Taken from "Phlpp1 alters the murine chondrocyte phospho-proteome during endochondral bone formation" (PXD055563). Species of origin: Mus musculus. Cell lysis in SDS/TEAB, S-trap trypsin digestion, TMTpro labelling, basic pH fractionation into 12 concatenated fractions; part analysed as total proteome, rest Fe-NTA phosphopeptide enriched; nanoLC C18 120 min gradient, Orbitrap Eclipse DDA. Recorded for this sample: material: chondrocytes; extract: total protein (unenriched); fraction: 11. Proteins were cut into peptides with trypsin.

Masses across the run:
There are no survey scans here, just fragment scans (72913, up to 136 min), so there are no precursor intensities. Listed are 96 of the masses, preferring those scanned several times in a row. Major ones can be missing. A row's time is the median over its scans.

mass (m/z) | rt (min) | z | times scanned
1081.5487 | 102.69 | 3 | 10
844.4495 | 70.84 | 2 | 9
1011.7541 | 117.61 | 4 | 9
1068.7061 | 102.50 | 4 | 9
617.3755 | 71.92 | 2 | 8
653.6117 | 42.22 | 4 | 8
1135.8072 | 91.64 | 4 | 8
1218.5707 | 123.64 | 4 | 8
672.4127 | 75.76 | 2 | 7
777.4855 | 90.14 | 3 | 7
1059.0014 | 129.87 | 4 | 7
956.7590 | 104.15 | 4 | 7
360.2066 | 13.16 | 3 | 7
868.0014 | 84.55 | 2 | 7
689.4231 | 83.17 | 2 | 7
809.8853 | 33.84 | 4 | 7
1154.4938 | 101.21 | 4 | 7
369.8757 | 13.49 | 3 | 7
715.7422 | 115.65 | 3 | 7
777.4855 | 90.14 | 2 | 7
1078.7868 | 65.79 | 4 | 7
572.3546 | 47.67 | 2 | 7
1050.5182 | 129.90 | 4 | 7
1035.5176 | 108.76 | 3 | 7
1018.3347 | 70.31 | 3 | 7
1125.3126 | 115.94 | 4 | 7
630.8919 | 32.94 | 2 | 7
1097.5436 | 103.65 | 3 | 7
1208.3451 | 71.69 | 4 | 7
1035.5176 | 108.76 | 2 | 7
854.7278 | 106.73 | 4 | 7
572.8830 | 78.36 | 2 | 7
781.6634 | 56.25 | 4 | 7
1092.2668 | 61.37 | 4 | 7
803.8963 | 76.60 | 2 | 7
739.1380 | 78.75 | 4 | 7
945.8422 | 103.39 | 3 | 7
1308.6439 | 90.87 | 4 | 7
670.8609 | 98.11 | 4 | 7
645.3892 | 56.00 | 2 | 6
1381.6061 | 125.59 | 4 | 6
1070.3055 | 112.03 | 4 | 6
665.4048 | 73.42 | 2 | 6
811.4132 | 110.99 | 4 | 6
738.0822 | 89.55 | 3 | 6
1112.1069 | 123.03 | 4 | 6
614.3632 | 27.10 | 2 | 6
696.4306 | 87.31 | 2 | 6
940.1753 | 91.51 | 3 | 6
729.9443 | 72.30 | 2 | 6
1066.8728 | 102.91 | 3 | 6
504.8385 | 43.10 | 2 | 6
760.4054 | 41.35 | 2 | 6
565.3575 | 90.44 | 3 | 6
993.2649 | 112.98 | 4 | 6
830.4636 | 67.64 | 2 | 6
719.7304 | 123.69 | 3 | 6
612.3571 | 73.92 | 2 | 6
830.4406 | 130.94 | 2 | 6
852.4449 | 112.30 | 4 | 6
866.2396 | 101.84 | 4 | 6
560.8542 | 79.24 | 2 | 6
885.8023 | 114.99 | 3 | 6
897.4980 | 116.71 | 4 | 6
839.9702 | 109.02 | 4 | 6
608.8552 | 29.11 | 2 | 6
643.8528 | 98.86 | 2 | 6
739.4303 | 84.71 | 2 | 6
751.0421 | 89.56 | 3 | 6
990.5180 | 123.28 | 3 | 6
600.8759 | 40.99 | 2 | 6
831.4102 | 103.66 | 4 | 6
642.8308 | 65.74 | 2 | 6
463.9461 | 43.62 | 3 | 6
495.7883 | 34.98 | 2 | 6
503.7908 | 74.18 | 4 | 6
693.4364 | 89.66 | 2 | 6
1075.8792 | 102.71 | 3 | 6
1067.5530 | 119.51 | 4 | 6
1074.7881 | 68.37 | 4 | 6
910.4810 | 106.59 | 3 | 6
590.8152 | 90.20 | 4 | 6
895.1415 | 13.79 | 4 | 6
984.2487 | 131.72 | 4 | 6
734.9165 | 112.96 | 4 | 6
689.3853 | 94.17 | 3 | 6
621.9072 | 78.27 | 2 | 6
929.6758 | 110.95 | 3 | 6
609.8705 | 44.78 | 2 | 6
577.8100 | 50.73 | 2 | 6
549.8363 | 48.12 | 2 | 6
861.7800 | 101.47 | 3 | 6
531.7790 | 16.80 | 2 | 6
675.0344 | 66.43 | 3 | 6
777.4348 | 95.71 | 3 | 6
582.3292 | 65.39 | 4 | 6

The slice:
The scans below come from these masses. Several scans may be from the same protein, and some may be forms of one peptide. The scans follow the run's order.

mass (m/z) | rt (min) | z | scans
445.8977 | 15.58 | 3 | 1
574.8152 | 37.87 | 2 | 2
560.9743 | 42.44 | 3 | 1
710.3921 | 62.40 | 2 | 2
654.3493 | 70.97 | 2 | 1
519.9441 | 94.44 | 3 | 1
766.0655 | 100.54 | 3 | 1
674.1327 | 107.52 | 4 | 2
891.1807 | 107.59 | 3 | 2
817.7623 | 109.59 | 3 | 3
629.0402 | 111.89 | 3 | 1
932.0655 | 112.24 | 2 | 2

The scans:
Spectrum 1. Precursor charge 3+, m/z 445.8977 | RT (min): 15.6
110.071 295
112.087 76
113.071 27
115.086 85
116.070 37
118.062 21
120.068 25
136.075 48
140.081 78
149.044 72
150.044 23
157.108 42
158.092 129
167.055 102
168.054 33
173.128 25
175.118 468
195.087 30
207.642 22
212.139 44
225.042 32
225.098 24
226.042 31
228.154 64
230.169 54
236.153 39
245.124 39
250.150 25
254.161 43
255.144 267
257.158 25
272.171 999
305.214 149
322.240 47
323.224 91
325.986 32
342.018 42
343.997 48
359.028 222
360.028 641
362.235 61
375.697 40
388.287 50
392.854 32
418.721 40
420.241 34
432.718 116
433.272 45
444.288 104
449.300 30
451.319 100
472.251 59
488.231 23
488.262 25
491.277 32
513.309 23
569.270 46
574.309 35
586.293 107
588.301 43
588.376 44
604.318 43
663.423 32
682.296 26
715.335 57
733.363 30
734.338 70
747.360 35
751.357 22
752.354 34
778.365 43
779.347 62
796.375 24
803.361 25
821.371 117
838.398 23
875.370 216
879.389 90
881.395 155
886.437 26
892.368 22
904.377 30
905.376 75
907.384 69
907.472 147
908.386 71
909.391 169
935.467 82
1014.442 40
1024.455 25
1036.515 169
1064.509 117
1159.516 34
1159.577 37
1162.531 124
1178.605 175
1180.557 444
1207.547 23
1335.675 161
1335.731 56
Best candidate: (tmtpro)-RC(cam)ENAEPR
Confidence: 0.99
Source protein: Pre-mRNA-processing factor 6 (Prpf6, Q91YR7)
Fragment annotation:
175.118 y1 +R
272.171 y2 +P
472.251 y4 +AE
586.293 y5 +N
715.335 y6 +E
875.370 y7 +C(cam)
375.697 b3²⁺ +(tmtpro)-RC(cam)E
432.718 b4²⁺ +N
935.467 b5 +A
1064.509 b6 +E
157.108 y1-H2O
158.092 y1-NH3
254.161 y2-H2O
255.144 y2-NH3
569.270 y5-NH3
604.318 b2-NH3
733.363 b3-NH3
907.472 a5
1036.515 a6
1335.675 p
112.087 immonium R-NH3
305.214 tag ion

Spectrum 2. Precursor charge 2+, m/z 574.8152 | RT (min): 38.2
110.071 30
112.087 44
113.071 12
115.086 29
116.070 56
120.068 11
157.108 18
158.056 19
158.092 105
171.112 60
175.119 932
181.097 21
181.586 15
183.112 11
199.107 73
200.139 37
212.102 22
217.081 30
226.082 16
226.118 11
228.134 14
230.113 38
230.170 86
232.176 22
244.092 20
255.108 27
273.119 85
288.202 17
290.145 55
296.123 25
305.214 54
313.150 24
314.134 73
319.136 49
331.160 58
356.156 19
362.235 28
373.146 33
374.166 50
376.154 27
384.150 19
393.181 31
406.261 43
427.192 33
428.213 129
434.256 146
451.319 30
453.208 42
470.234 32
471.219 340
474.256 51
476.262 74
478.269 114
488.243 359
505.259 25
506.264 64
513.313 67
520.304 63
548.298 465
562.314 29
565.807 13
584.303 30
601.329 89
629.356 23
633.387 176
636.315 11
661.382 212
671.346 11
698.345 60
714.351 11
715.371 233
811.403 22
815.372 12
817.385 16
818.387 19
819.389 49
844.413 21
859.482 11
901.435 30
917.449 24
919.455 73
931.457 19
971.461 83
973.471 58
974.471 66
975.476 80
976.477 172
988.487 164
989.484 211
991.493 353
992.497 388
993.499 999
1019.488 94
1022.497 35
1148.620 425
Best candidate: (tmtpro)-ENIPTDR
Confidence: 0.95
Source protein: Pre-mRNA-processing factor 6 (Prpf6, Q91YR7)
Fragment annotation:
175.119 y1 +R
290.145 y2 +D
488.243 y4 +PT
601.329 y5 +I
715.371 y6 +N
434.256 b1 +(tmtpro)-E
548.298 b2 +N
661.382 b3 +I
859.482 b5 +PT
157.108 y1-H2O
158.092 y1-NH3
273.119 y2-NH3
374.166 y3-NH3
470.234 y4-H2O
471.219 y4-NH3
584.303 y5-NH3
698.345 y6-NH3
406.261 a1
520.304 a2
633.387 a3
565.807 p-H2O²⁺
1148.620 p
296.123 int PTD-H2O
314.134 int PTD
112.087 immonium R-NH3
305.214 tag ion

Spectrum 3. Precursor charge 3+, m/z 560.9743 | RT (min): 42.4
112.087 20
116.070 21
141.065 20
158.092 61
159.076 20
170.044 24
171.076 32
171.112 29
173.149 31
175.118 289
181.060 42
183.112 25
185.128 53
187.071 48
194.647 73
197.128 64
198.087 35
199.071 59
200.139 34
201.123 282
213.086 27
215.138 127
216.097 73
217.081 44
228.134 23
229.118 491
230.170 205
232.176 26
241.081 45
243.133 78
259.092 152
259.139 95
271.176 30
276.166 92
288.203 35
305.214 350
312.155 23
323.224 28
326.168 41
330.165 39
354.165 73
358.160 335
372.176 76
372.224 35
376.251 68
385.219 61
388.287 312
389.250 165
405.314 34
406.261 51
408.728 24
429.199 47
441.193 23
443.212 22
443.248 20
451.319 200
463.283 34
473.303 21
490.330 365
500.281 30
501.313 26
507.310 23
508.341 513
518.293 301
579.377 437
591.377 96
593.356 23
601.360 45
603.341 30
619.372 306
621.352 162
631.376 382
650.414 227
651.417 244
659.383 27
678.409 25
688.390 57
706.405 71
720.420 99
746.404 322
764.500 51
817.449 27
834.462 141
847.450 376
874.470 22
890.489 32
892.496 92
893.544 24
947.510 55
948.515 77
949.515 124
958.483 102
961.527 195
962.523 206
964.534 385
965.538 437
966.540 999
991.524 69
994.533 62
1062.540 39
Best candidate: K(tmtpro)GESQTDIEITR
Confidence: 0.98
Source protein: T-complex protein 1 subunit gamma (Cct3, P80318)
Fragment annotation:
175.118 y1 +R
276.166 y2 +T
389.250 y3 +I
518.293 y4 +E
631.376 y5 +I
746.404 y6 +D
847.450 y7 +T
1062.540 y9 +SQ
490.330 b2 +K(tmtpro)G
619.372 b3 +E
706.405 b4 +S
834.462 b5 +Q
158.092 y1-NH3
259.139 y2-NH3
372.224 y3-NH3
500.281 y4-H2O
958.483 y8-NH3
473.303 b2-NH3
601.360 b3-H2O
688.390 b4-H2O
408.728 b5-H2O²⁺
405.314 a1
591.377 a3
678.409 a4
312.155 int TDI-H2O
330.165 int TDI
358.160 int DIE
112.087 immonium R-NH3
305.214 tag ion

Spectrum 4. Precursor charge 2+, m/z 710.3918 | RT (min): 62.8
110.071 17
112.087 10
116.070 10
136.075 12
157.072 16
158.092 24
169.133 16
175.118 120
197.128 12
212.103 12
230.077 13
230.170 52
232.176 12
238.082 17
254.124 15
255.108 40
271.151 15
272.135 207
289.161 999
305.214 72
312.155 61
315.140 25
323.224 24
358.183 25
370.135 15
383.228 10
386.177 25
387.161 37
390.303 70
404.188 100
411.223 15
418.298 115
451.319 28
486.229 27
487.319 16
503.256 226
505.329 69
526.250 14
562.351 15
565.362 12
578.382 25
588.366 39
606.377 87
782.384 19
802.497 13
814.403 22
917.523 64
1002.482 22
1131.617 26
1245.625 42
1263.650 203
Best candidate: (tmtpro)-ISTPVDVN(deam)NR
Confidence: 0.99
Source protein: T-complex protein 1 subunit gamma (Cct3, P80318)
Fragment annotation:
175.118 y1 +R
289.161 y2 +N
404.188 y3 +N(deam)
503.256 y4 +V
814.403 y7 +PVD
1002.482 y9 +ST
418.298 b1 +(tmtpro)-I
505.329 b2 +S
606.377 b3 +T
802.497 b5 +PV
917.523 b6 +D
1131.617 b8 +VN(deam)
158.092 y1-NH3
271.151 y2-H2O
272.135 y2-NH3
386.177 y3-H2O
387.161 y3-NH3
486.229 y4-NH3
487.319 b2-H2O
588.366 b3-H2O
390.303 a1
578.382 a3
169.133 int PV-CO
197.128 int PV
230.077 int N(deam)N
312.155 int PVD
411.223 int PVDV
526.250 int PVDVN(deam)
112.087 immonium R-NH3
305.214 tag ion

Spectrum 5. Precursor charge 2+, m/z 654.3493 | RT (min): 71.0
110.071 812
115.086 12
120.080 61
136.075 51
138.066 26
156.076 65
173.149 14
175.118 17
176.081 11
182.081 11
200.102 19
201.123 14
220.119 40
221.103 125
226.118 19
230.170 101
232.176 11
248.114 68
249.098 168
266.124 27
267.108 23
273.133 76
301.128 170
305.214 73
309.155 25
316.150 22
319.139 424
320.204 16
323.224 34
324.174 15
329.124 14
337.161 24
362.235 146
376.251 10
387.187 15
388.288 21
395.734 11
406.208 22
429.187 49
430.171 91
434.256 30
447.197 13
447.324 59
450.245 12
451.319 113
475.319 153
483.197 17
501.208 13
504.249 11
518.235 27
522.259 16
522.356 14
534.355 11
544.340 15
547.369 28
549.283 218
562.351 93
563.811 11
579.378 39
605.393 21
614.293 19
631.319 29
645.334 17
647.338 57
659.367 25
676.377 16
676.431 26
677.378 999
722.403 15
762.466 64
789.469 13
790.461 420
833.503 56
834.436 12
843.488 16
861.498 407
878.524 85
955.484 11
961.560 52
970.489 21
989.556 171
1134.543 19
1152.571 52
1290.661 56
Best candidate: (tmtpro)-GISDLAQHY
Confidence: 0.99
Source protein: T-complex protein 1 subunit gamma (Cct3, P80318)
Fragment annotation:
182.081 y1 +Y
319.139 y2 +H
447.197 y3 +Q
518.235 y4 +A
631.319 y5 +L
362.235 b1 +(tmtpro)-G
475.319 b2 +I
562.351 b3 +S
677.378 b4 +D
790.461 b5 +L
861.498 b6 +A
989.556 b7 +Q
563.811 b8²⁺ +H
301.128 y2-H2O
429.187 y3-H2O
430.171 y3-NH3
501.208 y4-NH3
614.293 y5-NH3
544.340 b3-H2O
659.367 b4-H2O
843.488 b6-H2O
447.324 a2
534.355 a3
762.466 a5
833.503 a6
961.560 a7
200.102 int AQ
201.123 int IS
266.124 int QH
316.150 int ISD
337.161 int AQH
387.187 int SDLA
450.245 int LAQH
110.071 immonium H
136.075 immonium Y
305.214 tag ion

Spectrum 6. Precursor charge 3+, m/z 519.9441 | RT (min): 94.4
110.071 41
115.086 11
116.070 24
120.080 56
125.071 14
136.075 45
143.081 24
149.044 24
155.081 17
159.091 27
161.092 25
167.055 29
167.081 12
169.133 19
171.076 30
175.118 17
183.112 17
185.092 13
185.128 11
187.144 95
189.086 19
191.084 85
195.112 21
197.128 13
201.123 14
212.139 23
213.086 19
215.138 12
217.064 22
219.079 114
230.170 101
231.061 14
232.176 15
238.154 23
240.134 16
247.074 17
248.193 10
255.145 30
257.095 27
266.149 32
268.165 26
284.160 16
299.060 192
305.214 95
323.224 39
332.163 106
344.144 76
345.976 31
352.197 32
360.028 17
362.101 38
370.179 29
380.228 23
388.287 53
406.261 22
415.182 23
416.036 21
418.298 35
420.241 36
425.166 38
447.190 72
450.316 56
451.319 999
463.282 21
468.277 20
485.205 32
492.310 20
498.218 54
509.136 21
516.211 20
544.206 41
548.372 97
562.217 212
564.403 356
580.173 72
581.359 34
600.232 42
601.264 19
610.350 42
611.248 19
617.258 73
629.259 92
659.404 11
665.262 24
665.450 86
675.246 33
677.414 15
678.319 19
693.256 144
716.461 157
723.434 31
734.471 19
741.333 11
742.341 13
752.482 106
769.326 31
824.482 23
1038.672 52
Best candidate: M(ox)ALDDMISTLK(tmtpro)
Confidence: 0.99
Source protein: T-complex protein 1 subunit gamma (Cct3, P80318)
Fragment annotation:
451.319 y1 +K(tmtpro)
564.403 y2 +L
665.450 y3 +T
752.482 y4 +S
219.079 b2 +M(ox)A
332.163 b3 +L
447.190 b4 +D
562.217 b5 +D
693.256 b6 +M
734.471 y4-H2O
155.081 b2-CH4SO
268.165 b3-CH4SO
498.218 b5-CH4SO
544.206 b5-H2O
629.259 b6-CH4SO
675.246 b6-H2O
742.341 b7-CH4SO
191.084 a2
665.262 a6
161.092 int ST-CO
171.076 int ST-H2O
183.112 int IS-H2O
185.128 int AL
187.144 int TL-CO
189.086 int ST
197.128 int TL-H2O
201.123 int IS
215.138 int TL
231.061 int DD
247.074 int DM
344.144 int LDD
362.101 int DDM
415.182 int ALDD
305.214 tag ion

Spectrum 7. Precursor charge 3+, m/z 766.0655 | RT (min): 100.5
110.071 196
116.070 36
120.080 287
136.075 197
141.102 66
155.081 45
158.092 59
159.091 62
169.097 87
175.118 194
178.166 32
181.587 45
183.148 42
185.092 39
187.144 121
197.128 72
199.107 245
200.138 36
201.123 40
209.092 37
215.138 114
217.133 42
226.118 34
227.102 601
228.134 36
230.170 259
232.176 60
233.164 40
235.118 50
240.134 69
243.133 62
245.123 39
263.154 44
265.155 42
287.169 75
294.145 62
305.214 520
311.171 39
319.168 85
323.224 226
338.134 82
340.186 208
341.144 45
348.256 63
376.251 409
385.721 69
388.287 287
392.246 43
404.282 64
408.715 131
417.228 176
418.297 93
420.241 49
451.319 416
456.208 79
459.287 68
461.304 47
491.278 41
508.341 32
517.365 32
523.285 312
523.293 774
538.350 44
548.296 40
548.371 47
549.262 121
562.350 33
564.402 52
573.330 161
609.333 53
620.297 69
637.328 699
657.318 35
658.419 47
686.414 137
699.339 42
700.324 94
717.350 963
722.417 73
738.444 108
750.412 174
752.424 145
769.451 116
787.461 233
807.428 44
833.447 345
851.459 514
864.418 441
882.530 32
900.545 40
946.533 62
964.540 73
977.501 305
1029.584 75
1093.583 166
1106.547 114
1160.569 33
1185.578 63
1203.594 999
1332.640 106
Best candidate: (tmtpro)-AM(ox)NLTLEPEIFPAATDSR
Confidence: 0.99
Source protein: Aminoacylase-1 (Acy1, Q99JW2)
Fragment annotation:
175.118 y1 +R
549.262 y5
620.297 y6 +A
717.350 y7 +P
864.418 y8 +F
977.501 y9 +I
1106.547 y10 +E
1203.594 y11 +P
1332.640 y12 +E
376.251 b1 +(tmtpro)-A
523.285 b2 +M(ox)
637.328 b3 +N
750.412 b4 +L
851.459 b5 +T
964.540 b6 +L
1093.583 b7 +E
158.092 y1-NH3
245.123 y2-NH3
699.339 y7-H2O
700.324 y7-NH3
1185.578 y11-H2O
459.287 b2-CH4SO
573.330 b3-CH4SO
686.414 b4-CH4SO
787.461 b5-CH4SO
833.447 b5-H2O
900.545 b6-CH4SO
946.533 b6-H2O
1029.584 b7-CH4SO
348.256 a1
609.333 a3
722.417 a4
141.102 int PA-CO
169.097 int PA
187.144 int LT-CO
197.128 int LT-H2O
199.107 int EP-CO
200.138 int NL-CO
209.092 int EP-H2O
215.138 int LT
227.102 int EP
228.134 int NL
240.134 int PAA
243.133 int LE
340.186 int LEP
456.208 int PAATD
120.080 immonium F
305.214 tag ion

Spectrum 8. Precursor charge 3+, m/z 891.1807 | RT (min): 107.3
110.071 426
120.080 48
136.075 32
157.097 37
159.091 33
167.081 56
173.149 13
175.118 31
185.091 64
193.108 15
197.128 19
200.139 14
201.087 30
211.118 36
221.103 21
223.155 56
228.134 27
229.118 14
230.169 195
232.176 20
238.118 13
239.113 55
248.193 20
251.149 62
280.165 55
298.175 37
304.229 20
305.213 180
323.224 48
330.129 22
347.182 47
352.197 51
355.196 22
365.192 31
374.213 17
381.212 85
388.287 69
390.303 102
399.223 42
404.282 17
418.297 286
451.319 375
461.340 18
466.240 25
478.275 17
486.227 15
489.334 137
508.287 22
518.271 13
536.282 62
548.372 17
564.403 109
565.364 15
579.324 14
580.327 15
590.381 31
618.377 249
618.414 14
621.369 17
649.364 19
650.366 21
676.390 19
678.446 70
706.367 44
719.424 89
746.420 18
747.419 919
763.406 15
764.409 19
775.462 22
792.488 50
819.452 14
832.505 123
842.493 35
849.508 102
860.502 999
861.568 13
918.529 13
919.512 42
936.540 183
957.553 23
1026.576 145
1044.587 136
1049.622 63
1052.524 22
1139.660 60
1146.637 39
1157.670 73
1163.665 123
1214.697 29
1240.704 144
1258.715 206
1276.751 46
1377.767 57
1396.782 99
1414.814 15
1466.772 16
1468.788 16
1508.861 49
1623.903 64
Best candidate: (tmtpro)-LAEELPSLTHLNLSGNNLK(tmtpro)
Confidence: 0.99
Source protein: Acidic leucine-rich nuclear phosphoprotein 32 family member B (Anp32b, Q9EST5)
Fragment annotation:
451.319 y1 +K(tmtpro)
564.403 y2 +L
678.446 y3 +N
792.488 y4 +N
849.508 y5 +G
936.540 y6 +S
1049.622 y7 +L
1163.665 y8 +N
1276.751 y9 +L
418.297 b1 +(tmtpro)-L
489.334 b2 +A
618.377 b3 +E
747.419 b4 +E
860.502 b5 +L
957.553 b6 +P
1044.587 b7 +S
1157.670 b8 +L
1258.715 b9 +T
1508.861 b11 +HL
775.462 y4-NH3
918.529 y6-H2O
919.512 y6-NH3
1146.637 y8-NH3
1396.782 y10-NH3
842.493 b5-H2O
1026.576 b7-H2O
1139.660 b8-H2O
1240.704 b9-H2O
1377.767 b10-H2O
390.303 a1
461.340 a2
590.381 a3
719.424 a4
832.505 a5
157.097 int PS-CO
167.081 int PS-H2O
185.091 int PS
200.139 int LN-CO
201.087 int AE
211.118 int TH-CO
221.103 int TH-H2O
223.155 int HL-CO
228.134 int LN
239.113 int TH
251.149 int HL
280.165 int LPS-H2O
298.175 int LPS
330.129 int AEE
352.197 int LTH
365.192 int HLN
399.223 int PSLT
466.240 int THLN
478.275 int HLNL
536.282 int PSLTH
649.364 int PSLTHL
110.071 immonium H
305.213 tag ion

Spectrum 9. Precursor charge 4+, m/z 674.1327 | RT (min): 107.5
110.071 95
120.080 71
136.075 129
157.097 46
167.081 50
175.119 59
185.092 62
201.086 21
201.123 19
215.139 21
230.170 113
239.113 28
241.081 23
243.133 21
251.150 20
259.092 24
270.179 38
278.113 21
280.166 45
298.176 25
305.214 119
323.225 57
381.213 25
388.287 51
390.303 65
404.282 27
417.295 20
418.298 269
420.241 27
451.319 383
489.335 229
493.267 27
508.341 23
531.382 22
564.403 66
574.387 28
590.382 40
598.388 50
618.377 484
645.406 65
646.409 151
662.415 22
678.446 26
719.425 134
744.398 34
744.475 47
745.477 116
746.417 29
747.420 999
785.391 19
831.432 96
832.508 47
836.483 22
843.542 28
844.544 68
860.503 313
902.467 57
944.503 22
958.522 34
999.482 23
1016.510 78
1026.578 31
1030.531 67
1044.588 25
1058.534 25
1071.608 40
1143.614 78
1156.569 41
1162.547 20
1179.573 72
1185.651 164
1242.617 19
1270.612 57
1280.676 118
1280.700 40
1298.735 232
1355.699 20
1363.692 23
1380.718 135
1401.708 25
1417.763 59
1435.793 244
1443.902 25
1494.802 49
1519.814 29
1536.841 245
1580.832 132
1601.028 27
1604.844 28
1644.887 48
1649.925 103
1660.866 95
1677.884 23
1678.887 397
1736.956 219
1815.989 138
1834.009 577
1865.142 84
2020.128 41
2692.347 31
Best candidate: no reliable match

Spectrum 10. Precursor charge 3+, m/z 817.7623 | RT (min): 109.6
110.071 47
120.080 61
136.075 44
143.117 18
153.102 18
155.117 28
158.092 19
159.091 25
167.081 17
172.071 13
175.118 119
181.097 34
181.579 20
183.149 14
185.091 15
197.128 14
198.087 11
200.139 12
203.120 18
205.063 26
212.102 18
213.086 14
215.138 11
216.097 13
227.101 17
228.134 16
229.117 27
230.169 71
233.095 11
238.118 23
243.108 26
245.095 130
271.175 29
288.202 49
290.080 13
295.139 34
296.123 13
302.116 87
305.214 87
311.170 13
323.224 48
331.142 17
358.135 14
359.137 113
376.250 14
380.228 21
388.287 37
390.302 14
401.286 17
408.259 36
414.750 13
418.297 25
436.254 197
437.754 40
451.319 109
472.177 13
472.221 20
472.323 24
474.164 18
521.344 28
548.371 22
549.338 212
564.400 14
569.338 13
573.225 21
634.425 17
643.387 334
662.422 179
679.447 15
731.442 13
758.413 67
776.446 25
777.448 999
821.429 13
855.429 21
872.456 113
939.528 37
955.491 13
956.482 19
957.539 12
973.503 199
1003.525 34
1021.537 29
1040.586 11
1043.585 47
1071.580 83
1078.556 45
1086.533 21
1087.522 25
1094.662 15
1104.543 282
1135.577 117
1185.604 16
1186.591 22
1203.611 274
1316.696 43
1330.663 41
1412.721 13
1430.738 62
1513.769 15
Best candidate: (tmtpro)-MLLDPM(ox)GGIVMTNDGNAILR
Confidence: 0.99
Source protein: T-complex protein 1 subunit gamma (Cct3, P80318)
Fragment annotation:
175.118 y1 +R
288.202 y2 +L
401.286 y3 +I
472.323 y4 +A
643.387 y6 +GN
758.413 y7 +D
872.456 y8 +N
973.503 y9 +T
1104.543 y10 +M
1203.611 y11 +V
1316.696 y12 +I
1430.738 y14 +GG
436.254 b1 +(tmtpro)-M
549.338 b2 +L
662.422 b3 +L
777.448 b4 +D
1021.537 b6 +PM(ox)
1078.556 b7 +G
1135.577 b8 +G
158.092 y1-NH3
271.175 y2-NH3
569.338 y5-NH3
855.429 y8-NH3
955.491 y9-H2O
956.482 y9-NH3
1086.533 y10-H2O
1087.522 y10-NH3
1185.604 y11-H2O
1186.591 y11-NH3
1412.721 y14-H2O
1513.769 y15-CH4SO
957.539 b6-CH4SO
1003.525 b6-H2O
1071.580 b8-CH4SO
408.259 a1
521.344 a2
634.425 a3
172.071 int GN
185.091 int DP-CO
198.087 int TN-H2O
205.063 int M(ox)G
213.086 int DP
216.097 int TN
228.134 int GGI
229.117 int LD
233.095 int MT
243.108 int GNA
245.095 int PM(ox)
302.116 int PM(ox)G
358.135 int DGNA
359.137 int PM(ox)GG
472.221 int PM(ox)GGI
305.214 tag ion

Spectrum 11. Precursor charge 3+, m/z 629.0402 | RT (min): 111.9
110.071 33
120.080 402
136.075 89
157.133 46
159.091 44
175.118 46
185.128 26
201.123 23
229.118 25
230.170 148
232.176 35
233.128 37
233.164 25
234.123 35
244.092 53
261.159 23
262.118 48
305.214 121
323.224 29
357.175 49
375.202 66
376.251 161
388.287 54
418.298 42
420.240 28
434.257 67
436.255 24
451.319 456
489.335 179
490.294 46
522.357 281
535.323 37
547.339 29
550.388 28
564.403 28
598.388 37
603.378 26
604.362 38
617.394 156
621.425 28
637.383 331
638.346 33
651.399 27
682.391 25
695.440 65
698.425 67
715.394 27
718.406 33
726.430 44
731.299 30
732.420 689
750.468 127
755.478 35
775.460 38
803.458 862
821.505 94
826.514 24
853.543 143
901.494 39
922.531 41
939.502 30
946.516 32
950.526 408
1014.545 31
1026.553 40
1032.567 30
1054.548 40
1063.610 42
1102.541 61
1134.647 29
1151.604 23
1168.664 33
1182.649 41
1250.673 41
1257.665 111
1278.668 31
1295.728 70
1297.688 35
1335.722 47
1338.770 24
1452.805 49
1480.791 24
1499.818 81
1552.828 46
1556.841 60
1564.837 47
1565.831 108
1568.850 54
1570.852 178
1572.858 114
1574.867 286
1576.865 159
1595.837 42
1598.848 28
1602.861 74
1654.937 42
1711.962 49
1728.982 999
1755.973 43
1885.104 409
Best candidate: (tmtpro)-ALQDAFLAIDAK(tmtpro) with an M+1 precursor
Confidence: 0.90
Fragment annotation:
451.319 y1 +K(tmtpro)
522.357 y2 +A
637.383 y3 +D
750.468 y4 +I
821.505 y5 +A
376.251 b1 +(tmtpro)-A
489.335 b2 +L
617.394 b3 +Q
732.420 b4 +D
803.458 b5 +A
950.526 b6 +F
1063.610 b7 +L
1134.647 b8 +A
715.394 b4-NH3
775.460 a5
922.531 a6
157.133 int LA-CO
185.128 int LA
201.123 int ID-CO
229.118 int ID
233.164 int FL-CO
244.092 int QD
261.159 int FL
357.175 int LQD
120.080 immonium F
305.214 tag ion

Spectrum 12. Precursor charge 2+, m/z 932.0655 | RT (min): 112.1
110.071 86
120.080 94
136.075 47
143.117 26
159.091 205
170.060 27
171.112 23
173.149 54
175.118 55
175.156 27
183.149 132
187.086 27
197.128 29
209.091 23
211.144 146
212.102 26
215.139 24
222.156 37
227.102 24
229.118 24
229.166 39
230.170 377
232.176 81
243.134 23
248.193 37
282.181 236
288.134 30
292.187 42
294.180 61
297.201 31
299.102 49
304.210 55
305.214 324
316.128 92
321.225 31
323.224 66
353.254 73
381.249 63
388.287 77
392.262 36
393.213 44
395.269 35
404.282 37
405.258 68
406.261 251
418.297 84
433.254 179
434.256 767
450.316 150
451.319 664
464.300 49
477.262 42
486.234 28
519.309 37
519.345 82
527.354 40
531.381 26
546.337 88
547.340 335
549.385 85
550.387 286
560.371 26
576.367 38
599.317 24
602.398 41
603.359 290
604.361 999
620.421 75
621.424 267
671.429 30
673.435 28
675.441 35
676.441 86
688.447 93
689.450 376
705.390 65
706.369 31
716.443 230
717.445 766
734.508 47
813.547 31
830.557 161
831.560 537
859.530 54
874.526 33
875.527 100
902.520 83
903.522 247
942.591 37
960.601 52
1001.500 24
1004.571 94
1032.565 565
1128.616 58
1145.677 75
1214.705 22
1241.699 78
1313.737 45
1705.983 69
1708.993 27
Best candidate: (tmtpro)-ELGIWEPLAVK(tmtpro)
Confidence: 0.99
Source protein: T-complex protein 1 subunit gamma (Cct3, P80318)
Fragment annotation:
451.319 y1 +K(tmtpro)
550.387 y2 +V
621.424 y3 +A
734.508 y4 +L
831.560 y5 +P
960.601 y6 +E
434.256 b1 +(tmtpro)-E
547.340 b2 +L
604.361 b3 +G
717.445 b4 +I
903.522 b5 +W
1032.565 b6 +E
1313.737 b9 +PLA
942.591 y6-H2O
406.261 a1
519.345 a2
576.367 a3
689.450 a4
875.527 a5
1004.571 a6
143.117 int LG-CO
171.112 int LG
183.149 int PL-CO
209.091 int EP-H2O
211.144 int PL
227.102 int EP
282.181 int PLA
288.134 int WE-CO
316.128 int WE
381.249 int PLAV
486.234 int GIWE
159.091 immonium W
305.214 tag ion

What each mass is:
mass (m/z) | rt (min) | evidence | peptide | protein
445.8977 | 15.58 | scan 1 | (tmtpro)-RC(cam)ENAEPR | Prpf6
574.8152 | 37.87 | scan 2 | (tmtpro)-ENIPTDR | Prpf6
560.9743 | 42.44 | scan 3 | K(tmtpro)GESQTDIEITR | Cct3
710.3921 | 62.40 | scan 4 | (tmtpro)-ISTPVDVN(deam)NR | Cct3
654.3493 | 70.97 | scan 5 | (tmtpro)-GISDLAQHY | Cct3
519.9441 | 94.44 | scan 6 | M(ox)ALDDMISTLK(tmtpro) | Cct3
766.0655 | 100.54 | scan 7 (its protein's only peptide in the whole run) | (tmtpro)-AM(ox)NLTLEPEIFPAATDSR | Acy1 (rests on one peptide)
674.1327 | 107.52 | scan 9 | not assigned | -
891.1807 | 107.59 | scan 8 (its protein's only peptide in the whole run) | (tmtpro)-LAEELPSLTHLNLSGNNLK(tmtpro) | Anp32b (rests on one peptide)
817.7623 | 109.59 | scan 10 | (tmtpro)-MLLDPM(ox)GGIVMTNDGNAILR | Cct3
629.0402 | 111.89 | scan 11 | (tmtpro)-ALQDAFLAIDAK(tmtpro) with an M+1 precursor | -
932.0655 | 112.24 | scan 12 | (tmtpro)-ELGIWEPLAVK(tmtpro) | Cct3

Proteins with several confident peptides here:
- Scans 1 and 2: 2 peptides of Pre-mRNA-processing factor 6 (Prpf6, Q91YR7). These scans cover residues 458-464 and 900-907 of its 941 residues.
- Scans 3, 4, 5, 6, 10 and 12: 6 peptides of T-complex protein 1 subunit gamma (Cct3, P80318). These scans cover residues 49-68, 128-138, 140-149, 249-260, 295-303 and 492-502 of its 545 residues.